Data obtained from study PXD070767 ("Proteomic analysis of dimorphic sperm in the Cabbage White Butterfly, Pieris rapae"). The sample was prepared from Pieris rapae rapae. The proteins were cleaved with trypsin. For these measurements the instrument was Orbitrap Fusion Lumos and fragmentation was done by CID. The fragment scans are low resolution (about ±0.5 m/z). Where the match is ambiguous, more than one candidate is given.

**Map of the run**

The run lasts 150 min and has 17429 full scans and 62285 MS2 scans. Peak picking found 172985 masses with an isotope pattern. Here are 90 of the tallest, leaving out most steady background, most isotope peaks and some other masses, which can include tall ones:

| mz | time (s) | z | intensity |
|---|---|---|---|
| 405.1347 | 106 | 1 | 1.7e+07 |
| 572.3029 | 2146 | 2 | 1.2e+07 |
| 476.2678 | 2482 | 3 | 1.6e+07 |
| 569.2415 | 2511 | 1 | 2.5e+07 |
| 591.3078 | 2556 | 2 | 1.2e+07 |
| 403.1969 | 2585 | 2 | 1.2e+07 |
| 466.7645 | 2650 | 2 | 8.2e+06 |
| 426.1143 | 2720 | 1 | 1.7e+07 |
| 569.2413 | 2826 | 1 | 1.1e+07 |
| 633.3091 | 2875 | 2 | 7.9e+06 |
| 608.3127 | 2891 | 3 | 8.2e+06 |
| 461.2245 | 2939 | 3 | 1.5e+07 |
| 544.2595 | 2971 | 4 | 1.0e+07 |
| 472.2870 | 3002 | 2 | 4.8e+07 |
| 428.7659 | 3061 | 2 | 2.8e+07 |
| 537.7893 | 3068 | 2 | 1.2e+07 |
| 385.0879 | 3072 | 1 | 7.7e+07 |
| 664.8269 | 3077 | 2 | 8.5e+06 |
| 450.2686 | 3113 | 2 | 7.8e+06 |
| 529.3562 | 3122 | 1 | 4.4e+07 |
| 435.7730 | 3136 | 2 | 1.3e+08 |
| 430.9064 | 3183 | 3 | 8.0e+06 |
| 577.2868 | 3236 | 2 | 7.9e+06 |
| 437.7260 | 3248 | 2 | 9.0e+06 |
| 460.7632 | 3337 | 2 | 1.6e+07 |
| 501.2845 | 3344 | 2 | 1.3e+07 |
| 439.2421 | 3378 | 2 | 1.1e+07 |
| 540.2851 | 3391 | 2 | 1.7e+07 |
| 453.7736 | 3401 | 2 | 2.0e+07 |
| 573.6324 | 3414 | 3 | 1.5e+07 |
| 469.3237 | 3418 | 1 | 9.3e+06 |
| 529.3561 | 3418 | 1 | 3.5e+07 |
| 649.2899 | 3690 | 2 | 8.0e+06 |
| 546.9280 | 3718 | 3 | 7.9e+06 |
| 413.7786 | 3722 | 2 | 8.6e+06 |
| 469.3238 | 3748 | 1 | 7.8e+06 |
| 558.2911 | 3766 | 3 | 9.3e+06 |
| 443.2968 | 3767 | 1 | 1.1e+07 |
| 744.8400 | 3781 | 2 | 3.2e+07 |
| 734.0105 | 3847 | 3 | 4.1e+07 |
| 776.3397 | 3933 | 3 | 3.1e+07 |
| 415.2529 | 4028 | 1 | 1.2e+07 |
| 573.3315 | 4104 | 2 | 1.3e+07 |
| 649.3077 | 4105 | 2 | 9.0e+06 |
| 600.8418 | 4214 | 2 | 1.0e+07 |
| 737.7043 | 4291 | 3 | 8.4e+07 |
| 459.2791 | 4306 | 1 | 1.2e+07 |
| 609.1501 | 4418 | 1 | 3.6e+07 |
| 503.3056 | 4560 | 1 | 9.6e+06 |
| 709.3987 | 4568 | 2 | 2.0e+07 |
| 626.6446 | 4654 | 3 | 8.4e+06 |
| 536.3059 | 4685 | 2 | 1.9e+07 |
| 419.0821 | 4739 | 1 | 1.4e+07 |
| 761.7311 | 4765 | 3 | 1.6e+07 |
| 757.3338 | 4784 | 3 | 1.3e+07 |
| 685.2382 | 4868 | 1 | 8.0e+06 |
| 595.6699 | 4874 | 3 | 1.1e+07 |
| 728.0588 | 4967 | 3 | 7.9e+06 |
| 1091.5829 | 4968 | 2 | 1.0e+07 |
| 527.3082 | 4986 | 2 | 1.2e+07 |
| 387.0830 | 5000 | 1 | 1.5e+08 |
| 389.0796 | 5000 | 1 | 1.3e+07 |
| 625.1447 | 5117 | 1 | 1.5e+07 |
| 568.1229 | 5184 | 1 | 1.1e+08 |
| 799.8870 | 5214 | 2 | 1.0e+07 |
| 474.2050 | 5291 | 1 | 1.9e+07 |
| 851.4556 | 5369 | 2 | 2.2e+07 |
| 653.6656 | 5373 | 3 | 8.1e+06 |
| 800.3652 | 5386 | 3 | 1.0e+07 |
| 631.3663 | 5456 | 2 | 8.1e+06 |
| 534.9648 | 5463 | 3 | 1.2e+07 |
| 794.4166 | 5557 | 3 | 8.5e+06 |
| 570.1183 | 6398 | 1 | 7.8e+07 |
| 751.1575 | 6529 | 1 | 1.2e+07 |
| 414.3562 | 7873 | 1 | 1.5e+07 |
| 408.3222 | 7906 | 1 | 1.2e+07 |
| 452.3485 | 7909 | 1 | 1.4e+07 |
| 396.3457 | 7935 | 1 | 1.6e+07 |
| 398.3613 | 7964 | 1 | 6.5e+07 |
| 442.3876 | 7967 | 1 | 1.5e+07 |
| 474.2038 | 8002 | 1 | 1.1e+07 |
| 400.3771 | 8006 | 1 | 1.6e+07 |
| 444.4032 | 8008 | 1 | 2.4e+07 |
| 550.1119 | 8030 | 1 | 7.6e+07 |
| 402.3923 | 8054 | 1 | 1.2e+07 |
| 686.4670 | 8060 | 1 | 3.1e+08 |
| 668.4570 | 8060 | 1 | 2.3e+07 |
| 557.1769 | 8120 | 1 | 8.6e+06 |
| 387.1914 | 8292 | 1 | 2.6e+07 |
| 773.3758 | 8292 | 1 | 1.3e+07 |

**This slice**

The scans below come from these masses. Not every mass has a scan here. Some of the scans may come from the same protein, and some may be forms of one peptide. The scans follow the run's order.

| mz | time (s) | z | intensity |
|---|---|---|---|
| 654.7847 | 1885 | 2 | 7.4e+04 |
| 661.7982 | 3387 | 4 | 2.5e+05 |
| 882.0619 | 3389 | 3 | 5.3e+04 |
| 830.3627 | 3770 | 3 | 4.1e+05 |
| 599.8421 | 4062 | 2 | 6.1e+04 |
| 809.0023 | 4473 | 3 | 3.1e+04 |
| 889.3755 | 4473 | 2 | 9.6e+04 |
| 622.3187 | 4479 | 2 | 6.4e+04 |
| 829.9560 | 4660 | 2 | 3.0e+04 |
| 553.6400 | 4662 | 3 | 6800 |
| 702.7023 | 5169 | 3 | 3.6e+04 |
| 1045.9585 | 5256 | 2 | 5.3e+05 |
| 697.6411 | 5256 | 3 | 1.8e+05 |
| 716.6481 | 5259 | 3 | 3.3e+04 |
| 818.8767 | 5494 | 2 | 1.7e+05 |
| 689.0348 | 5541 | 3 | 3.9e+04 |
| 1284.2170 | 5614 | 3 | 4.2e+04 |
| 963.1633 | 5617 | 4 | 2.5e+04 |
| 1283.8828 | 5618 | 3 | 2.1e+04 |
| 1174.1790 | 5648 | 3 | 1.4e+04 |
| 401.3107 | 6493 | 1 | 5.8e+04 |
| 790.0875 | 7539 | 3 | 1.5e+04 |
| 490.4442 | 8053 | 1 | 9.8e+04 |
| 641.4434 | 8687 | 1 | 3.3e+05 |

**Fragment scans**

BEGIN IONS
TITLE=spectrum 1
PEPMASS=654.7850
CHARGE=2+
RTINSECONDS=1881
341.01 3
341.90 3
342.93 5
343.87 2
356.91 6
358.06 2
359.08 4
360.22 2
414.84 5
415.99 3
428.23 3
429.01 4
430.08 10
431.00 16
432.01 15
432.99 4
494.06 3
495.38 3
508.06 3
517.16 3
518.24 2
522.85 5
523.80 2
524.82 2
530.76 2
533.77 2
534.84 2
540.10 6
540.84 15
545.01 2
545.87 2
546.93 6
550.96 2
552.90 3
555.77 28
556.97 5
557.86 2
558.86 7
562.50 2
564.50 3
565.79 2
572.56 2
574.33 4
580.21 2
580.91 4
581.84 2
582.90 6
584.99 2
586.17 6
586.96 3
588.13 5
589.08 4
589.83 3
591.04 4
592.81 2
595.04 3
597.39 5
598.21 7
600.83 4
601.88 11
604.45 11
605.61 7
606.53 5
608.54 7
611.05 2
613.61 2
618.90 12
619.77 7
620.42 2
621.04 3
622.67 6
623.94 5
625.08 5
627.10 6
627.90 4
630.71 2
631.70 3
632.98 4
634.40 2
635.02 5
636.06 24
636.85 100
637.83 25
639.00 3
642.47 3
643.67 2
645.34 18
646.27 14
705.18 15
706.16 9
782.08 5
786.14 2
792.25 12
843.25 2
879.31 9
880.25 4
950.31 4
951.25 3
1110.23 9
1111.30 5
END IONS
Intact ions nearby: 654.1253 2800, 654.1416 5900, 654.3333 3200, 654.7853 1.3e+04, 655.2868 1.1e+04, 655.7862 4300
Identified fragments: 705.18 [y6]; 792.25 [y7]; 879.31 [y8]; 950.31 [y9]; 1110.23 [y10]; 555.77 [y10++]; 359.08 [b3]; 430.08 [b4]; 517.16 [b5]; 341.01 [b3-H2O]; 586.17 [b6-H2O]; 706.16 [y6 13C]; 880.25 [y8 13C]; 951.25 [y9 13C]; 1111.30 [y10 13C]
Plausible peptides:
  VVC(cam)ASSPDGC(cam)TR: 99%

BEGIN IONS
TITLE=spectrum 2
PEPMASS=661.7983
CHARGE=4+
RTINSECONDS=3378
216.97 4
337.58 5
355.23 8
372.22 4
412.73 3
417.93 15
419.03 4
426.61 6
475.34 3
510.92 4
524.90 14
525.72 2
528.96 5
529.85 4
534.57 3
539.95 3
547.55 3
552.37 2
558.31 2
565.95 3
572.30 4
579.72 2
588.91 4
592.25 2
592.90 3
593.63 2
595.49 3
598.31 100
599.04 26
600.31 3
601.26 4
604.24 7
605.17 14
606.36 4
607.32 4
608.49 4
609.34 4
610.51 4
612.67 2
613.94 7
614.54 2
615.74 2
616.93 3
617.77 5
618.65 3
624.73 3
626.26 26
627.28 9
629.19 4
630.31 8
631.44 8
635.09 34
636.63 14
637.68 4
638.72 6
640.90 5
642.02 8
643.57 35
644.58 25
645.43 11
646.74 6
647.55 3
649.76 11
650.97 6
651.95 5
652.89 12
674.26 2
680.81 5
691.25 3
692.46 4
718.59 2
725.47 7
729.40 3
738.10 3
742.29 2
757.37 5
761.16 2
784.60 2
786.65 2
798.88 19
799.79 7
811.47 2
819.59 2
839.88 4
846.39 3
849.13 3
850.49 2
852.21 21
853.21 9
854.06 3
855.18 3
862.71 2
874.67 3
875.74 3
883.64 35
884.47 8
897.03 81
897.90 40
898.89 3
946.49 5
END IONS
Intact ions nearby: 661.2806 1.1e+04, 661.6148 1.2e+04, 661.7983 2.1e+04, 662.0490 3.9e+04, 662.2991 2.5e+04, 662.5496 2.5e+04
Identified fragments: 798.88 [y14++]; 897.03 [y16++]; 605.17 [b5]; 692.46 [b6]; 852.21 [b7]; 524.90 [b9++]; 598.31 [b10++ or y16+++]; 606.36 [b5 13C]; 853.21 [b7 13C]
Plausible peptides:
  RVYGESC(cam)PVFC(cam)PSHYSPVC(cam)GASK: 90%

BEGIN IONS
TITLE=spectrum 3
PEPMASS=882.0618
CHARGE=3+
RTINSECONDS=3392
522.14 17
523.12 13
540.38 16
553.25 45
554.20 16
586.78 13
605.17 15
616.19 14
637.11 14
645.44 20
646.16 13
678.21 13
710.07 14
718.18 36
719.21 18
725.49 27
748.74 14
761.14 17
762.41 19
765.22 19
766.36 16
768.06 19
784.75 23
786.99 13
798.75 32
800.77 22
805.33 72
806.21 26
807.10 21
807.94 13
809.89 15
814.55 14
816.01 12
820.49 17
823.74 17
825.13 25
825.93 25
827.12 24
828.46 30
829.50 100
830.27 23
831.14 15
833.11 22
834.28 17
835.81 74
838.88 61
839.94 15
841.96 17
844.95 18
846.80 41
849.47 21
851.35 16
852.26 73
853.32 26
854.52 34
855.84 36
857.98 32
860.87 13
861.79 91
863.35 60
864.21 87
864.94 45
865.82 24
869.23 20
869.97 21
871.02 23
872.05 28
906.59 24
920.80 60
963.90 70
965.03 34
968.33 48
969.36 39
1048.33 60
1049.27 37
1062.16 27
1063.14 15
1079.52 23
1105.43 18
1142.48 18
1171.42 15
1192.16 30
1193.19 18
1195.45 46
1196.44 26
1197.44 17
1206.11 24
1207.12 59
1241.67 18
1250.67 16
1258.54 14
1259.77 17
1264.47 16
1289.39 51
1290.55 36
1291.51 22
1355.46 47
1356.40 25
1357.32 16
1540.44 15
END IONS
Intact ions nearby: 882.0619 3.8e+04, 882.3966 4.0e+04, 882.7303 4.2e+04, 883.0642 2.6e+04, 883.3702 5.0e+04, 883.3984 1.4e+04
Same neutral mass as scan 2, at another charge and at about the same time. Shared peaks include scan 2's b5, b7 and y14++.
Identified fragments: 522.14 [y5]; 718.18 [y7]; 805.33 [y8]; 968.33 [y9]; 1105.43 [y10]; 553.25 [y10++]; 1289.39 [y12]; 645.44 [y12++]; 725.49 [y13++]; 798.75 [y14++]; 605.17 [b5]; 852.26 [b7]; 1048.33 [b9]; 1195.45 [b10]; 1355.46 [b11]; 678.21 [b11++]; 838.88 [b14++]; 920.80 [b15++]; 963.90 [b16++]; 1062.16 [b18++]; 1206.11 [b21++]; 719.21 [y7 13C]; 806.21 [y8 13C]; 853.32 [b7 13C]; 1049.27 [b9 13C]; 1196.44 [b10 13C]; 1290.55 [y12 13C]; 1356.40 [b11 13C]
Plausible peptides:
  RVYGESC(cam)PVFC(cam)PSHYSPVC(cam)GASK: 99%

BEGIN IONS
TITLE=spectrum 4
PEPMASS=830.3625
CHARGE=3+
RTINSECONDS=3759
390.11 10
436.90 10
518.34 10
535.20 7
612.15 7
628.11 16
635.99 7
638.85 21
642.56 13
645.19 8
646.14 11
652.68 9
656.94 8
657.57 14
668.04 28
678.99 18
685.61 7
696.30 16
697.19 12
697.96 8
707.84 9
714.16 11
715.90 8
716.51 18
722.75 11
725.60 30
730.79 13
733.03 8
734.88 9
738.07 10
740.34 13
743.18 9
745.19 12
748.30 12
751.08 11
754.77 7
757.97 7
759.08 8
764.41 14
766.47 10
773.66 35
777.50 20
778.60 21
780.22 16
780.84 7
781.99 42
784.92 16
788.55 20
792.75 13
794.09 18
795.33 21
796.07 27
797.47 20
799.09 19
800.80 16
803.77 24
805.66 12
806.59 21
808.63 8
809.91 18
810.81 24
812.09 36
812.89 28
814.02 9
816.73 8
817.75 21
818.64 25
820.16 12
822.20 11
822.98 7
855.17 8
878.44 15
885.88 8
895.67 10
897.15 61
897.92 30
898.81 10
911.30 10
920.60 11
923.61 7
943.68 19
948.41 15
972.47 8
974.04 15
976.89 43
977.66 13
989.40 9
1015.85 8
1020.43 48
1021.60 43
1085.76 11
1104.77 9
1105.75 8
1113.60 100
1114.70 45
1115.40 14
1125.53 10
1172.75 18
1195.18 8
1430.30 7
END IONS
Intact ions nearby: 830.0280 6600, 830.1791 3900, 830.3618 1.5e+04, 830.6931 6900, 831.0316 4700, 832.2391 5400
Identified fragments: 725.60 [y13++]; 799.09 [y14++]; 897.15 [y16++]; 976.89 [y17++]; 1020.43 [y18++]; 1113.60 [y20++]; 1195.18 [y21++]; 696.30 [b6]; 885.88 [b15++]
Plausible peptides:
  VYGESC(cam)PVFC(cam)PSHYSPVC(cam)GASK at M+1: 99%

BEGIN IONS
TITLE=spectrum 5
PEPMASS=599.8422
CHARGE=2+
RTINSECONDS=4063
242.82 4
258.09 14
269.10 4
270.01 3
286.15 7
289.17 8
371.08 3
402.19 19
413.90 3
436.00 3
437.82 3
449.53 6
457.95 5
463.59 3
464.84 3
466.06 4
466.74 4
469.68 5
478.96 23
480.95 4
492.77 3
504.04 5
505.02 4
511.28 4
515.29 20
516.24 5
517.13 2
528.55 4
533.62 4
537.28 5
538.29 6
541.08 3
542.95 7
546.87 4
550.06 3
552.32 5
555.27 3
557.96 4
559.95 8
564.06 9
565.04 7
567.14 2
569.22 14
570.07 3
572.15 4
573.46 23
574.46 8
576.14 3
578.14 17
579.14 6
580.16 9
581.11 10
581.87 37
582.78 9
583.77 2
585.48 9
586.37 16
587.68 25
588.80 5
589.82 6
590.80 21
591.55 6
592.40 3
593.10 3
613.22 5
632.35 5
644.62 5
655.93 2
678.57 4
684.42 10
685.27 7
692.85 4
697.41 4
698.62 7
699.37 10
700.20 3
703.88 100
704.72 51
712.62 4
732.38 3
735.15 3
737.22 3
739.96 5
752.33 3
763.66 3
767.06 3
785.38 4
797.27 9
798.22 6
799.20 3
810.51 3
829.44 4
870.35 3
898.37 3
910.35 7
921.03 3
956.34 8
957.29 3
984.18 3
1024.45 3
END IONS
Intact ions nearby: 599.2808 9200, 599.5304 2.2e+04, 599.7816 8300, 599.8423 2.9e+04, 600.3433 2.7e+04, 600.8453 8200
Identified fragments: 289.17 [y2]; 402.19 [y3]; 515.29 [y4]; 586.37 [y5]; 699.37 [y6]; 478.96 [y8++]; 371.08 [b3]; 613.22 [b5]; 684.42 [b6]; 797.27 [b7]; 1024.45 [b9]; 569.22 [y5-NH3]; 590.80 [parent-H2O++]; 516.24 [y4 13C]; 570.07 [y5-NH3 13C]; 700.20 [y6 13C]; 798.22 [b7 13C]
Plausible peptides:
  LEQELAILNR: 50%
  LEQEIAILNR: 50%

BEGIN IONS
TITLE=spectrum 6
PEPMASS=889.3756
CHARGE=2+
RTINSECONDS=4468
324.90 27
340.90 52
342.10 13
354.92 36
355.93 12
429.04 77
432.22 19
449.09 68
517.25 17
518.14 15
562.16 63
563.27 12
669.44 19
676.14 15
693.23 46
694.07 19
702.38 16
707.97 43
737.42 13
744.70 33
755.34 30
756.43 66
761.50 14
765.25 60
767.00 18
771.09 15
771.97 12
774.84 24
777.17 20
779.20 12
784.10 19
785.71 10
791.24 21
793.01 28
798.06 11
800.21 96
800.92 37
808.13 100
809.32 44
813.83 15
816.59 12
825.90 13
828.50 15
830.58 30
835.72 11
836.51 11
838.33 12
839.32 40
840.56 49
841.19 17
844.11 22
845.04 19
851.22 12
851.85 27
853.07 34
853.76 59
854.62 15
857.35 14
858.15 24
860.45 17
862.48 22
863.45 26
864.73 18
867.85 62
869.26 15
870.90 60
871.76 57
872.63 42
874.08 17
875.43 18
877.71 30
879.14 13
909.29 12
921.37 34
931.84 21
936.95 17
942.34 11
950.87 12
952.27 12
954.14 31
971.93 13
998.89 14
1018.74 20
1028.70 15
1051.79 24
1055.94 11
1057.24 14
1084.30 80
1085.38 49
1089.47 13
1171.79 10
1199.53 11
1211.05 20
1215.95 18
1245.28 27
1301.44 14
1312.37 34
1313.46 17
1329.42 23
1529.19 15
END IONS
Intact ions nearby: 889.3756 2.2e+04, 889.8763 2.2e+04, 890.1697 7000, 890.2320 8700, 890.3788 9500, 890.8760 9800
Identified fragments: 449.09 [y3]; 562.16 [y4]; 693.23 [y5]; 808.13 [y6]; 921.37 [y7]; 1084.30 [y8]; 1301.44 [y10]; 765.25 [y12++]; 857.35 [b7]; 1329.42 [b11]; 791.24 [y6-NH3]; 676.14 [b6-H2O]; 952.27 [b8-H2O]; 942.34 [a8]; 839.32 [y13++ or b7-H2O]; 563.27 [y4 13C]; 694.07 [y5 13C]; 809.32 [y6 13C]
Plausible peptides:
  TFNNGC(cam)YLDMINC(cam)R: 99%

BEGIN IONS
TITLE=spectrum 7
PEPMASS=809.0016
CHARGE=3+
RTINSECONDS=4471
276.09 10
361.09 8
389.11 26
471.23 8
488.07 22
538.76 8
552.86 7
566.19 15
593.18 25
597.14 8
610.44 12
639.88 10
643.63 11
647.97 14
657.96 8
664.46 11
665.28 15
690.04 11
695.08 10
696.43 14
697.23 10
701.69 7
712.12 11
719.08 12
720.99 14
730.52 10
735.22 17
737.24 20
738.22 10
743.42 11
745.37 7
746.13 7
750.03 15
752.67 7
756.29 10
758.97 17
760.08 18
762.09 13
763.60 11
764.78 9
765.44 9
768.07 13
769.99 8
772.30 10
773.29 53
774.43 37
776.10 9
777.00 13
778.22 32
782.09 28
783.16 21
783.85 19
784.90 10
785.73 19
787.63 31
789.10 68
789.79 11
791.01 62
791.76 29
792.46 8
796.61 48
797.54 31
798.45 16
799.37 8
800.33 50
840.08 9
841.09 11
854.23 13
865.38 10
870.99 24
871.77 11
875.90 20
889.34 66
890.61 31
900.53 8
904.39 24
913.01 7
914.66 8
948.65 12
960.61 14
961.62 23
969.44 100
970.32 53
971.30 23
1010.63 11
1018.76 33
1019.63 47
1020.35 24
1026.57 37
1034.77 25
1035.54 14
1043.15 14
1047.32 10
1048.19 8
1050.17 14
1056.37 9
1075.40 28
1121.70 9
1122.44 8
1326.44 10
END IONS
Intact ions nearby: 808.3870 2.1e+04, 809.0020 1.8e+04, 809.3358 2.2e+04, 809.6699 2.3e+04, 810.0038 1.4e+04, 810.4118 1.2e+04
Identified fragments: 773.29 [y6]; 841.09 [y14++]; 889.34 [y15++]; 969.44 [y16++]; 1018.76 [y17++]; 1075.40 [y18++]; 276.09 [b2]; 389.11 [b3]; 488.07 [b4]; 745.37 [b6]; 696.43 [b12++]; 900.53 [b15++]; 361.09 [a3]; 639.88 [y10++ or b11++]
Plausible peptides:
  C(cam)DIVC(cam)PDDGDMIC(cam)TFDIHNK: 99%

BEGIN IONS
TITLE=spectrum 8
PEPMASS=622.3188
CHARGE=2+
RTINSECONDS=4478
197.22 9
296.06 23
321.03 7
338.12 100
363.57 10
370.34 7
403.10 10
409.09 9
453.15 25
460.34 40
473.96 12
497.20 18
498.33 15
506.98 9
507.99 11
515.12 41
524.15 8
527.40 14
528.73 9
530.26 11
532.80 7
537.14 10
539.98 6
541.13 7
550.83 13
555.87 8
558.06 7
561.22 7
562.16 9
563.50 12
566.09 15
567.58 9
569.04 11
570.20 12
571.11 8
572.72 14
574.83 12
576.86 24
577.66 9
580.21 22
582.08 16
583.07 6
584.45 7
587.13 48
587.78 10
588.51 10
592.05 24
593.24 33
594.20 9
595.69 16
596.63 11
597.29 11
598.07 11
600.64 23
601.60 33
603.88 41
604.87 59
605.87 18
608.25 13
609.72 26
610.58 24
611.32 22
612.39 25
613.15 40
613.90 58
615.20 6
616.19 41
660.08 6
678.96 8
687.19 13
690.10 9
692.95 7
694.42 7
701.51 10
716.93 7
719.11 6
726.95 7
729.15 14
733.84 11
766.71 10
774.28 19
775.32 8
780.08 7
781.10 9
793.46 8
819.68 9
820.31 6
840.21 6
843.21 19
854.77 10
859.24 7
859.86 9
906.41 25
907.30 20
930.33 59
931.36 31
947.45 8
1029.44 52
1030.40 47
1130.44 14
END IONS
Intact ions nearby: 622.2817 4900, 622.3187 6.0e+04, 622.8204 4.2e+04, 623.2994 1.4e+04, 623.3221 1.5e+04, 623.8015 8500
Identified fragments: 338.12 [y2]; 453.15 [y3]; 616.19 [y4]; 729.15 [y5]; 843.21 [y6]; 930.33 [y7]; 1029.44 [y8]; 1130.44 [y9]; 906.41 [b8]; 321.03 [y2-NH3]; 296.06 [b3-H2O]; 497.20 [b5-H2O]; 611.32 [b6-NH3]; 515.12 [y8++ or b5]; 613.15 [parent-H2O++]; 931.36 [y7 13C]
Plausible peptides:
  ITVSNLYDYR: 50%
  ITVSNIYDYR: 50%

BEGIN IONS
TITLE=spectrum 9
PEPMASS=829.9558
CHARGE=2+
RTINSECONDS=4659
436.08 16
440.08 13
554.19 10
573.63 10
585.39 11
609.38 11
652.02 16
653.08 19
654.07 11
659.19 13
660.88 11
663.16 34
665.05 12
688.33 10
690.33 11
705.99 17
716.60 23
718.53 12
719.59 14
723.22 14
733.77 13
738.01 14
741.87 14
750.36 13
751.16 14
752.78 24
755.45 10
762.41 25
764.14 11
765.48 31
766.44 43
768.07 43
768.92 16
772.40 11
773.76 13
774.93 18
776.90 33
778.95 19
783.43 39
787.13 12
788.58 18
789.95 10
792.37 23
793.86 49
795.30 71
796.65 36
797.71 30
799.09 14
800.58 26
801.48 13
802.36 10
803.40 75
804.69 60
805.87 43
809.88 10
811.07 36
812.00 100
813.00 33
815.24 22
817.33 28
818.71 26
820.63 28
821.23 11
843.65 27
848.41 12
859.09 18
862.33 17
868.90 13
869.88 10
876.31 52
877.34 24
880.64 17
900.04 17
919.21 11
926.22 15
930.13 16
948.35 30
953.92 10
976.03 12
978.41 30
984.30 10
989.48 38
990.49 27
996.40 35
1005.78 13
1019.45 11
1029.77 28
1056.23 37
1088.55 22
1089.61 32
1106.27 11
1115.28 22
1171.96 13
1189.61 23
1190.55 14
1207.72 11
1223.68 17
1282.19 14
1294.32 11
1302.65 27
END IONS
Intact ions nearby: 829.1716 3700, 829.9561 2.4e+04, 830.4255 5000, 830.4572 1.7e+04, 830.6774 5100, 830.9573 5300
Identified fragments: 436.08 [y4]; 663.16 [y6]; 762.41 [y7]; 876.31 [y8]; 989.48 [y9]; 1088.55 [y10]; 1189.61 [y11]; 1302.65 [y12]; 783.43 [b7]; 996.40 [b9]; 1223.68 [b11]; 554.19 [b5-NH3]; 978.41 [b9-H2O]; 877.34 [y8 13C]; 990.49 [y9 13C]; 1190.55 [y11 13C]
Plausible peptides:
  INELTVINVNLSSSR: 99%

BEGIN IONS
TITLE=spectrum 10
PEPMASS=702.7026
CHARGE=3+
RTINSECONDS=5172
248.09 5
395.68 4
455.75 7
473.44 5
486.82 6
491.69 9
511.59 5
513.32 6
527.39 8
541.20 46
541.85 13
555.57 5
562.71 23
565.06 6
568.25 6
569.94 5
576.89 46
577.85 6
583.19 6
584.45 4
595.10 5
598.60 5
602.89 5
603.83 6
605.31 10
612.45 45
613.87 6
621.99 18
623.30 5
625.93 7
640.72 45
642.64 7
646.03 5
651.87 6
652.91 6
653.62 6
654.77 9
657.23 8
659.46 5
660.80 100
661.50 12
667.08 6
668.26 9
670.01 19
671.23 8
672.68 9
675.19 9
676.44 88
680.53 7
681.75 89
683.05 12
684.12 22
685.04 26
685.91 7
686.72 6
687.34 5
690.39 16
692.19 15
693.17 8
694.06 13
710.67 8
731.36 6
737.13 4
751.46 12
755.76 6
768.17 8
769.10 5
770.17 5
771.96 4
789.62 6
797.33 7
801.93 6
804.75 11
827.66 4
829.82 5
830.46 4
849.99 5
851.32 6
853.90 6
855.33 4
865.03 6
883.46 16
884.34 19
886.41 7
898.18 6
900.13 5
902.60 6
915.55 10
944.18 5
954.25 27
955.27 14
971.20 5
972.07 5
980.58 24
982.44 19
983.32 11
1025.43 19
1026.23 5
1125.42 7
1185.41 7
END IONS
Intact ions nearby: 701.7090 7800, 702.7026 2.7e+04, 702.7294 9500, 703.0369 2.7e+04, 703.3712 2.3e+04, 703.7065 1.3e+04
Identified fragments: 248.09 [y2]; 605.31 [y5]; 768.17 [y6]; 1025.43 [y9]; 513.32 [y9++]; 562.71 [y10++]; 982.44 [b9]; 491.69 [b9++]; 541.20 [b10++]; 576.89 [b11++]; 670.01 [b13++]; 751.46 [b14++]; 980.58 [b18++]; 660.80 [b13-H2O++]; 612.45 [y11++ or b12++]; 883.46 [y7 or b8]; 954.25 [y17++ or y8]; 983.32 [b9 13C]
Plausible peptides:
  AKIEQELAVVAADYDEITK: 99%

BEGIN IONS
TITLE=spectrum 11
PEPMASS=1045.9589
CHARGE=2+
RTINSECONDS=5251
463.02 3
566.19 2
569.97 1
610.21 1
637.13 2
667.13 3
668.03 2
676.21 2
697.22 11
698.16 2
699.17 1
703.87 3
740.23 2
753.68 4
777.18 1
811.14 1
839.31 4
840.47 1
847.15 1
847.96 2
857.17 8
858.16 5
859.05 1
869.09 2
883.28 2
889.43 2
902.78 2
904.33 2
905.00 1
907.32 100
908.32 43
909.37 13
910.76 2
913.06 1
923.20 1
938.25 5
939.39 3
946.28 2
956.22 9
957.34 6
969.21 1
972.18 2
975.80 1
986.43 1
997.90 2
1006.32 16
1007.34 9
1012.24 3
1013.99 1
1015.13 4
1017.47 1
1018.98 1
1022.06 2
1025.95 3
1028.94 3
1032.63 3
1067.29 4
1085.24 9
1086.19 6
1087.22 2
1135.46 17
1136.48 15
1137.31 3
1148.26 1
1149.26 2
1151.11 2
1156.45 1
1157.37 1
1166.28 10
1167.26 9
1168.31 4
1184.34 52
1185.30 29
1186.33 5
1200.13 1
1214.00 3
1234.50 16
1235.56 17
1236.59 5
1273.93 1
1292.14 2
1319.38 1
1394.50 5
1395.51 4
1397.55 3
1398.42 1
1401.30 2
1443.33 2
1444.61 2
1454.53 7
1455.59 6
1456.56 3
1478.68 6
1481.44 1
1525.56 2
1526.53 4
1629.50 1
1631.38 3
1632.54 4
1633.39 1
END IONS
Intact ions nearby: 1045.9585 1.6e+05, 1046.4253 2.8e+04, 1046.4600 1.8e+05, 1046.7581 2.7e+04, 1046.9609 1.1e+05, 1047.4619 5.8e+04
Identified fragments: 463.02 [y3]; 697.22 [y5]; 907.32 [y7]; 1006.32 [y8]; 1135.46 [y9]; 1234.50 [y10]; 1397.55 [y11]; 1454.53 [y12]; 857.17 [b8]; 956.22 [b9]; 1085.24 [b10]; 1184.34 [b11]; 1394.50 [b13]; 676.21 [b7-H2O]; 839.31 [b8-H2O]; 938.25 [b9-H2O]; 1067.29 [b10-H2O]; 1166.28 [b11-H2O]; 698.16 [y5 13C]; 840.47 [b8-H2O 13C]; 858.16 [b8 13C]; 908.32 [y7 13C]; 939.39 [b9-H2O 13C]; 957.34 [b9 13C]; 1007.34 [y8 13C]; 1086.19 [b10 13C]; 1136.48 [y9 13C]; 1167.26 [b11-H2O 13C]; 1185.30 [b11 13C]; 1395.51 [b13 13C]; 1398.42 [y11 13C]; 1455.59 [y12 13C]
Plausible peptides:
  GDDDYAGYVEVPLSFC(cam)QR: 99%

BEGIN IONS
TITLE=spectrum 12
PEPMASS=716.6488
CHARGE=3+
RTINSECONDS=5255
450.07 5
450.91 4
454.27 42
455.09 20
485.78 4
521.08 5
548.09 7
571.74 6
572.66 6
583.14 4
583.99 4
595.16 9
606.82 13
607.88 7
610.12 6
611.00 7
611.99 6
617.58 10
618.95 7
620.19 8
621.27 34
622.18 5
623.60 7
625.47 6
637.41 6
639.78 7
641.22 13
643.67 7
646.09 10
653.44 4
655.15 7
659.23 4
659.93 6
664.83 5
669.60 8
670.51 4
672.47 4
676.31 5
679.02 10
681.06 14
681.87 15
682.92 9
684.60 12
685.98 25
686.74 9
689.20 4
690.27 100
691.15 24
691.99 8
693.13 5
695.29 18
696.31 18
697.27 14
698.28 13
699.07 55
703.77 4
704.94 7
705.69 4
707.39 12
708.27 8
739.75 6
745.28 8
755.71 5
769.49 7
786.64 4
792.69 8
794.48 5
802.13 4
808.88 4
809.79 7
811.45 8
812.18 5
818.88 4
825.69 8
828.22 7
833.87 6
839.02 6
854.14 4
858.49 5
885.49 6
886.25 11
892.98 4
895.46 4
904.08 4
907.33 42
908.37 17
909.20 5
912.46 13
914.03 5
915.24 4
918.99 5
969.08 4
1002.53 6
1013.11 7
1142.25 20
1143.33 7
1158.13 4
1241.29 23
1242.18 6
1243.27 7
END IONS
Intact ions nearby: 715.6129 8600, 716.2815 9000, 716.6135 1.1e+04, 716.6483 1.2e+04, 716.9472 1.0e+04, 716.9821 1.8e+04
Identified fragments: no assignments
Plausible peptides: no peptide assigned

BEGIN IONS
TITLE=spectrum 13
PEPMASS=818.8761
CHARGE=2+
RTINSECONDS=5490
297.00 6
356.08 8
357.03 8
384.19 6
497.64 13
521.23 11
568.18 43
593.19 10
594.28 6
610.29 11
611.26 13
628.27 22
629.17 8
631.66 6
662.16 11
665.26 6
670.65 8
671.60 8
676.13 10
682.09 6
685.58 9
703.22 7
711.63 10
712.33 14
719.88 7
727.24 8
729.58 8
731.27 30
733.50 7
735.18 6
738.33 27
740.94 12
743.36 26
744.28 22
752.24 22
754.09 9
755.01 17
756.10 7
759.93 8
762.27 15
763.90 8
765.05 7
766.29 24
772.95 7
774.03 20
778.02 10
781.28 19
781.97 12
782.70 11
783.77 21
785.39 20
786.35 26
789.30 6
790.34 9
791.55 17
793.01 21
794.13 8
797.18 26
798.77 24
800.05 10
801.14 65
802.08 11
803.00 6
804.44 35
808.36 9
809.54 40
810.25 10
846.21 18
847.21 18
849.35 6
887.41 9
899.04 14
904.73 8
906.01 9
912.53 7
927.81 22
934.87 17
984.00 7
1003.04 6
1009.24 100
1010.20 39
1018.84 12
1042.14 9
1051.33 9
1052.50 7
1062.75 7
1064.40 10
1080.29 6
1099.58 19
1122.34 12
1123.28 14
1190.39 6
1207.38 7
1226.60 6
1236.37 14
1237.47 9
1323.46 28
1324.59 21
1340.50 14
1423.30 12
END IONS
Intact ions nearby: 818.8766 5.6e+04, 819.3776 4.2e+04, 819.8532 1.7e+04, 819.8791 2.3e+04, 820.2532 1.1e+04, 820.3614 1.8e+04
Identified fragments: 297.00 [y2]; 568.18 [y4]; 731.27 [y5]; 846.21 [y6]; 1009.24 [y7]; 1122.34 [y8]; 1236.37 [y9]; 1323.46 [y10]; 762.27 [y12++]; 628.27 [b6]; 1340.50 [b11]; 610.29 [b6-H2O]; 611.26 [b6-NH3]; 809.54 [parent-H2O++]; 629.17 [b6 13C]; 1010.20 [y7 13C]; 1237.47 [y9 13C]; 1324.59 [y10 13C]
Plausible peptides:
  ITVSNLYDYRDYD: 50%
  ITVSNIYDYRDYD: 50%

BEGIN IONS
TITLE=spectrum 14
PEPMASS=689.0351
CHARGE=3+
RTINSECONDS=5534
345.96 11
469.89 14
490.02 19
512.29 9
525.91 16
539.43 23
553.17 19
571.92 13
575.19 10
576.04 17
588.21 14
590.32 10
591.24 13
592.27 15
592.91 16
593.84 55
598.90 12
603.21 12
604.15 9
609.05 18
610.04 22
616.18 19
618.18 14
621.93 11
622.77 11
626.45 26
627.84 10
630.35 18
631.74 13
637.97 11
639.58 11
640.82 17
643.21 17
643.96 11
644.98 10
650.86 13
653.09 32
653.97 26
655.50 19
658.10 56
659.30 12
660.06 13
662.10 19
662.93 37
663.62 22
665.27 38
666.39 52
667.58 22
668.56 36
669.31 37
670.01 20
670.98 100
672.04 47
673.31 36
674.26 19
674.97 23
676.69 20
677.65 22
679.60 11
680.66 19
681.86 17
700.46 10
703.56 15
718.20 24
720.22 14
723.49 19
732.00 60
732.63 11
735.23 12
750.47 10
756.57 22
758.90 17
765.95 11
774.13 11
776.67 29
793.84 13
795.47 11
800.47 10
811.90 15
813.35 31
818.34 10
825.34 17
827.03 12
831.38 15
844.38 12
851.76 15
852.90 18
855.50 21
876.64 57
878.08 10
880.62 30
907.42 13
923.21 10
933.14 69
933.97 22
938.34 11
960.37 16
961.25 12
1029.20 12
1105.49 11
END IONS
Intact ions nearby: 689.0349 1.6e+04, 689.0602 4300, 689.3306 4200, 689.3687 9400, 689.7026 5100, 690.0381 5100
Identified fragments: 603.21 [y5]; 831.38 [y7]; 960.37 [y8]; 662.93 [y11++]; 776.67 [y13++]; 811.90 [y14++]; 876.64 [y15++]; 933.14 [y16++]; 1105.49 [b10]; 732.00 [b13++]; 852.90 [b15++]; 961.25 [y8 13C]
Plausible peptides:
  SILEANLHQVEIDLESVR: 99%

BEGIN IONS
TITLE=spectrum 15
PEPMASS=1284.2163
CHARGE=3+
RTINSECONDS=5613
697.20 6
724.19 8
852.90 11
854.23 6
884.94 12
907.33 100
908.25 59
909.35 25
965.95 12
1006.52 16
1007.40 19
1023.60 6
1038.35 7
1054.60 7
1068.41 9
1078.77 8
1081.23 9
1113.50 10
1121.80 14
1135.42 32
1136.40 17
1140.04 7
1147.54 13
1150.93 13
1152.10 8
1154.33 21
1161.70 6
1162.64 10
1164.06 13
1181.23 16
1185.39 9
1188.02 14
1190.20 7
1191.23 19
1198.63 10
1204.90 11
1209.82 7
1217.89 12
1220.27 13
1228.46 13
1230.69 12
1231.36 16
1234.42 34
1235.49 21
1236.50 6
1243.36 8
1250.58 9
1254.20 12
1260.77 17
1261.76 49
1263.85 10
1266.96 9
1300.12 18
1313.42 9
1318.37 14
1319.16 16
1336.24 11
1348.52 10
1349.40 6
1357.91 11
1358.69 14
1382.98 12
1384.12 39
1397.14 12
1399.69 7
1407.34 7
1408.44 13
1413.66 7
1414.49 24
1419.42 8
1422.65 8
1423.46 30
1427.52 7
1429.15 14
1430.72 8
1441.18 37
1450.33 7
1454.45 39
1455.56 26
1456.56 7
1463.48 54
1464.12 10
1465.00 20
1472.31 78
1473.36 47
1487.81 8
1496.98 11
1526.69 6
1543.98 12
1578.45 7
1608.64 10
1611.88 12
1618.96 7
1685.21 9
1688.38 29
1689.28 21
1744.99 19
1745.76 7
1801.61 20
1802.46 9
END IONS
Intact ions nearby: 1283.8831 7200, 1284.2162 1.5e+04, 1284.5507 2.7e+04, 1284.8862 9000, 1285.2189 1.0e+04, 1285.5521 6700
Identified fragments: 697.20 [y5]; 907.33 [y7]; 1006.52 [y8]; 1135.42 [y9]; 1234.42 [y10]; 1454.45 [y12]; 1260.77 [y21++]; 1382.98 [y23++]; 1496.98 [y25++]; 1578.45 [y26++]; 1801.61 [y30++]; 1081.23 [b18++]; 1198.63 [b20++]; 1357.91 [b23++]; 1422.65 [b24++]; 1472.31 [b25++]; 1413.66 [b24-H2O++]; 1685.21 [b29-H2O++]; 1463.48 [b25-H2O++ or b25-NH3++]; 908.25 [y7 13C]; 1136.40 [y9 13C]; 1235.49 [y10 13C]; 1455.56 [y12 13C]
Plausible peptides:
  TFNNGC(cam)YLDMINC(cam)RGDDDYAGYVEVPLSFC(cam)QR at M+1: 45%
  TFNNGC(cam)YLDMINC(cam)RGDDDYAGYVEVPLSFC(cam)Q(deam)R: 25%
  TFNN(deam)GC(cam)YLDMINC(cam)RGDDDYAGYVEVPLSFC(cam)QR: 20%
  TFNNGC(cam)YLDMIN(deam)C(cam)RGDDDYAGYVEVPLSFC(cam)QR: 5%

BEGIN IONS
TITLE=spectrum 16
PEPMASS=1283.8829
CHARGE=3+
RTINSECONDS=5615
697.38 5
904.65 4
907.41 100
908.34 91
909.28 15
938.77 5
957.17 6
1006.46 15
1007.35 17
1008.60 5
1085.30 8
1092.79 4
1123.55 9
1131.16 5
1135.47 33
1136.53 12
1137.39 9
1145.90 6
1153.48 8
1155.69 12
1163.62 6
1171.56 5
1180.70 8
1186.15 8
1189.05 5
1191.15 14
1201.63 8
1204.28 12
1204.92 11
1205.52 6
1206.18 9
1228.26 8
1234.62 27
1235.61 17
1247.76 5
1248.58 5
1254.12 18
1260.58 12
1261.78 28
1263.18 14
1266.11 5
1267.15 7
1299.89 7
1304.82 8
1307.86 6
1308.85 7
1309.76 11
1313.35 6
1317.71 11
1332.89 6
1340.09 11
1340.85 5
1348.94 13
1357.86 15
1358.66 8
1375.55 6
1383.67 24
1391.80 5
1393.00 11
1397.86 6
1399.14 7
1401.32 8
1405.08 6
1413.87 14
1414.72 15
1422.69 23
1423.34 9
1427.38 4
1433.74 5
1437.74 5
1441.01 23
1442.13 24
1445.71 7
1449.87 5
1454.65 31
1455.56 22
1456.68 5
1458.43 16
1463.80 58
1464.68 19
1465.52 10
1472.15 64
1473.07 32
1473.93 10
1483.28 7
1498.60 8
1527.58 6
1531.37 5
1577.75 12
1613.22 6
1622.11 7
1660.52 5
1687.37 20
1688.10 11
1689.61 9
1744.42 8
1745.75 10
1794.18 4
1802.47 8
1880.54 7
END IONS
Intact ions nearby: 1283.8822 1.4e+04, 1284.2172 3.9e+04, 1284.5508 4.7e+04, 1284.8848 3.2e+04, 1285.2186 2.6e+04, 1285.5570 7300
Against scan 11, the neutral mass is about 1758.72 Da heavier. The peaks in common include that scan's y5, y7, y8, y9, y10 and y12.
Identified fragments: 697.38 [y5]; 907.41 [y7]; 1006.46 [y8]; 1135.47 [y9]; 1234.62 [y10]; 1454.65 [y12]; 1204.28 [y20++]; 1317.71 [y22++]; 1441.01 [y24++]; 1687.37 [y28++]; 1744.42 [y29++]; 1085.30 [b9]; 1357.86 [b23++]; 1422.69 [b24++]; 1472.15 [b25++]; 1136.53 [y9 13C]; 1235.61 [y10 13C]; 1455.56 [y12 13C]
Plausible peptides:
  TFNNGC(cam)YLDMINC(cam)RGDDDYAGYVEVPLSFC(cam)QR: 99%

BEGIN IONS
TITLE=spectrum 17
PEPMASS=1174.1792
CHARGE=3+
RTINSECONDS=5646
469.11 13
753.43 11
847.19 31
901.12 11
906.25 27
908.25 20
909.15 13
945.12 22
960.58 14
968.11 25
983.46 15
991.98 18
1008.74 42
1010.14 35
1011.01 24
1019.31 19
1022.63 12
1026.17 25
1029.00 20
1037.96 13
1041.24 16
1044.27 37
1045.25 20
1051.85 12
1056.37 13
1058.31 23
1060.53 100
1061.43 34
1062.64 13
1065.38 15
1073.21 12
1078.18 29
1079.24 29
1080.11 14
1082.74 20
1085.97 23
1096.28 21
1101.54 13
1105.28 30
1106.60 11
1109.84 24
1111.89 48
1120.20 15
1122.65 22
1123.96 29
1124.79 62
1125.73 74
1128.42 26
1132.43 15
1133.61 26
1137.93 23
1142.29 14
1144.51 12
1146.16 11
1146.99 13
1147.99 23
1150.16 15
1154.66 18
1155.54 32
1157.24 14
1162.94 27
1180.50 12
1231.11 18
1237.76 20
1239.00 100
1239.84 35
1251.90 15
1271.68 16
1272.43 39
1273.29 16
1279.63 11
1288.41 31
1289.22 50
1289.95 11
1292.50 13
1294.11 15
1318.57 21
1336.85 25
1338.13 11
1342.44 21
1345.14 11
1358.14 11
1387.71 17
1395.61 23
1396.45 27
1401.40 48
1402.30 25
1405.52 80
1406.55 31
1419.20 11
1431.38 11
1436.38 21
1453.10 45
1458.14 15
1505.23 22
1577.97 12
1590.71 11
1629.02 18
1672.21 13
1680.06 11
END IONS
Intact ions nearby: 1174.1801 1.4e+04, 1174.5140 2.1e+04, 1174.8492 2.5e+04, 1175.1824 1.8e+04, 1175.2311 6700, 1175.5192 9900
Identified fragments: 906.25 [y8]; 1019.31 [y9]; 1405.52 [y13]; 1060.53 [y20++]; 1124.79 [y21++]; 1239.00 [y23++]; 1288.41 [y24++]; 1338.13 [y25++]; 1395.61 [y26++]; 1453.10 [y27++]; 945.12 [b8]; 1044.27 [b9]; 1272.43 [b11]; 1401.40 [b12]; 1008.74 [b18++]; 1058.31 [b19++]; 1144.51 [b21++]; 1045.25 [b9 13C]; 1273.29 [b11 13C]; 1402.30 [b12 13C]; 1406.55 [y13 13C]
Plausible peptides:
  EEDELDDVVDIEGEDSQVVGDDVIEDDDSVVK: 90%

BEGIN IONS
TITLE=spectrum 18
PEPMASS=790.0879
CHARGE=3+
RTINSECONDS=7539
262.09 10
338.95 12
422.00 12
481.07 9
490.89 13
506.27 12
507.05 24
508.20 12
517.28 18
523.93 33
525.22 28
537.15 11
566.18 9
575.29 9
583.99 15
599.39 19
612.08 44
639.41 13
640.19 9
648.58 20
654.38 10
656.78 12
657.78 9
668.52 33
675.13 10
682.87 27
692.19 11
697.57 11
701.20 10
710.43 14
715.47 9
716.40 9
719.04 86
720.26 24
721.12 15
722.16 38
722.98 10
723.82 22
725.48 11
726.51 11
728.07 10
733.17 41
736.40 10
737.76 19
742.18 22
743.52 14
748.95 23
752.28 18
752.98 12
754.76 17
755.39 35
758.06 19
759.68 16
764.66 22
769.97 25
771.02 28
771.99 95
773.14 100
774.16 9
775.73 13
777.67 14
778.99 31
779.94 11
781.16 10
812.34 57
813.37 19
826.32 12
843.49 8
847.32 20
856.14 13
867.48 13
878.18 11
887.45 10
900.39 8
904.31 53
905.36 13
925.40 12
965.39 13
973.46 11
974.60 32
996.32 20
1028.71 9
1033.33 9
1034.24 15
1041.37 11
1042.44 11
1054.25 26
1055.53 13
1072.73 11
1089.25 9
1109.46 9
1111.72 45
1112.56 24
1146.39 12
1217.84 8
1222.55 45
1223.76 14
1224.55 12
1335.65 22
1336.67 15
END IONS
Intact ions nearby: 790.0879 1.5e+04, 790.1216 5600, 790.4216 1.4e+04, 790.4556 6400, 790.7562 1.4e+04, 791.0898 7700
Identified fragments: 262.09 [y2]; 422.00 [y3]; 719.04 [y6]; 847.32 [y7]; 904.31 [y8]; 1033.33 [y9]; 1146.39 [y10]; 736.40 [y13++]; 771.99 [y14++]; 826.32 [b7]; 996.32 [b9]; 1109.46 [b10]; 1222.55 [b11]; 612.08 [b11++]; 1335.65 [b12]; 668.52 [b12++]; 733.17 [b13++]; 1054.25 [b19++]; 1111.72 [b20++]; 701.20 [y6-H2O]; 905.36 [y8 13C]; 1336.67 [b12 13C]
Plausible peptides:
  IDGLLQWAVLLIEGKPSLC(cam)DQ: 99%

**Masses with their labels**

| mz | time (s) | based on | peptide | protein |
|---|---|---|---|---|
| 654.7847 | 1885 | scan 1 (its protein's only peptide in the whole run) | VVC(cam)ASSPDGC(cam)TR | Uncharacterized protein (A0A9P0TAE0) (rests on one peptide) |
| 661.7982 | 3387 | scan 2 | RVYGESC(cam)PVFC(cam)PSHYSPVC(cam)GASK | Kazal-like domain-containing protein (A0A9P0TMR3) |
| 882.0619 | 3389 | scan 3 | RVYGESC(cam)PVFC(cam)PSHYSPVC(cam)GASK | Kazal-like domain-containing protein (A0A9P0TMR3) |
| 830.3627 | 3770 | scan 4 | VYGESC(cam)PVFC(cam)PSHYSPVC(cam)GASK at M+1 | Kazal-like domain-containing protein (A0A9P0TMR3) |
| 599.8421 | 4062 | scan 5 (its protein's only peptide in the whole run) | LEQELAILNR (I or L uncertain) | Dynein regulatory complex protein 10 (A0A9P0X8H9) (rests on one peptide) |
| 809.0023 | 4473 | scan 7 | C(cam)DIVC(cam)PDDGDMIC(cam)TFDIHNK | a variant or close relative of Kazal-like domain-containing protein (A0A9P0TMR3) |
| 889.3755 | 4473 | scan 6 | TFNNGC(cam)YLDMINC(cam)R | Kazal-like domain-containing protein (A0A9P0TMR3) |
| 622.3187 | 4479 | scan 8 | ITVSNLYDYR (I or L uncertain) | Kazal-like domain-containing protein (A0A9P0TMR3) |
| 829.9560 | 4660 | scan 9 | INELTVINVNLSSSR | Paramyosin, long form (A0A220K8I6) |
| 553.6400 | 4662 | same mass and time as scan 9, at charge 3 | INELTVINVNLSSSR | Paramyosin, long form (A0A220K8I6) |
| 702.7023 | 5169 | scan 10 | AKIEQELAVVAADYDEITK | Paramyosin, long form (A0A220K8I6) |
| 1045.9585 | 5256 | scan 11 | GDDDYAGYVEVPLSFC(cam)QR | Kazal-like domain-containing protein (A0A9P0TMR3) |
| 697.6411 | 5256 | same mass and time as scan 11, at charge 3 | GDDDYAGYVEVPLSFC(cam)QR | Kazal-like domain-containing protein (A0A9P0TMR3) |
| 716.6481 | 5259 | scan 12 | unassigned | - |
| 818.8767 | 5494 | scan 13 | ITVSNLYDYRDYD (I or L uncertain) | Kazal-like domain-containing protein (A0A9P0TMR3) |
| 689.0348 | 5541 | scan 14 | SILEANLHQVEIDLESVR | Paramyosin, long form (A0A220K8I6) |
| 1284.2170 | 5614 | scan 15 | TFNNGC(cam)YLDMINC(cam)RGDDDYAGYVEVPLSFC(cam)QR at M+1 (uncertain) | Kazal-like domain-containing protein (A0A9P0TMR3) |
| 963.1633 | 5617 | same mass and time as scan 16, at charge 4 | TFNNGC(cam)YLDMINC(cam)RGDDDYAGYVEVPLSFC(cam)QR | Kazal-like domain-containing protein (A0A9P0TMR3) |
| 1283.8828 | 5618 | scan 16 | TFNNGC(cam)YLDMINC(cam)RGDDDYAGYVEVPLSFC(cam)QR | Kazal-like domain-containing protein (A0A9P0TMR3) |
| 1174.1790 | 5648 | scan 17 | EEDELDDVVDIEGEDSQVVGDDVIEDDDSVVK | Translocon-associated protein subunit alpha (A0A9P0TQD4) |
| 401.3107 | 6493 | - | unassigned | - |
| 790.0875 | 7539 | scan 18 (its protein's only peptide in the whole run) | IDGLLQWAVLLIEGKPSLC(cam)DQ | Uncharacterized protein (A0A9P0TRT4) (rests on one peptide) |
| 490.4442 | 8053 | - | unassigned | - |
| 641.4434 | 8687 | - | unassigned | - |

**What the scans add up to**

- Scans 2, 3, 4, 6, 7, 8, 11, 13, 15 and 16: 8 peptides of Kazal-like domain-containing protein (PIBRA_LOCUS6787, A0A9P0TMR3, Pieris brassicae) or of its close relatives.
- Scans 9, 10 and 14: 3 peptides of Paramyosin, long form (A0A220K8I6, Pieris rapae). These scans cover residues 252-269 and 639-672 of its 876 residues.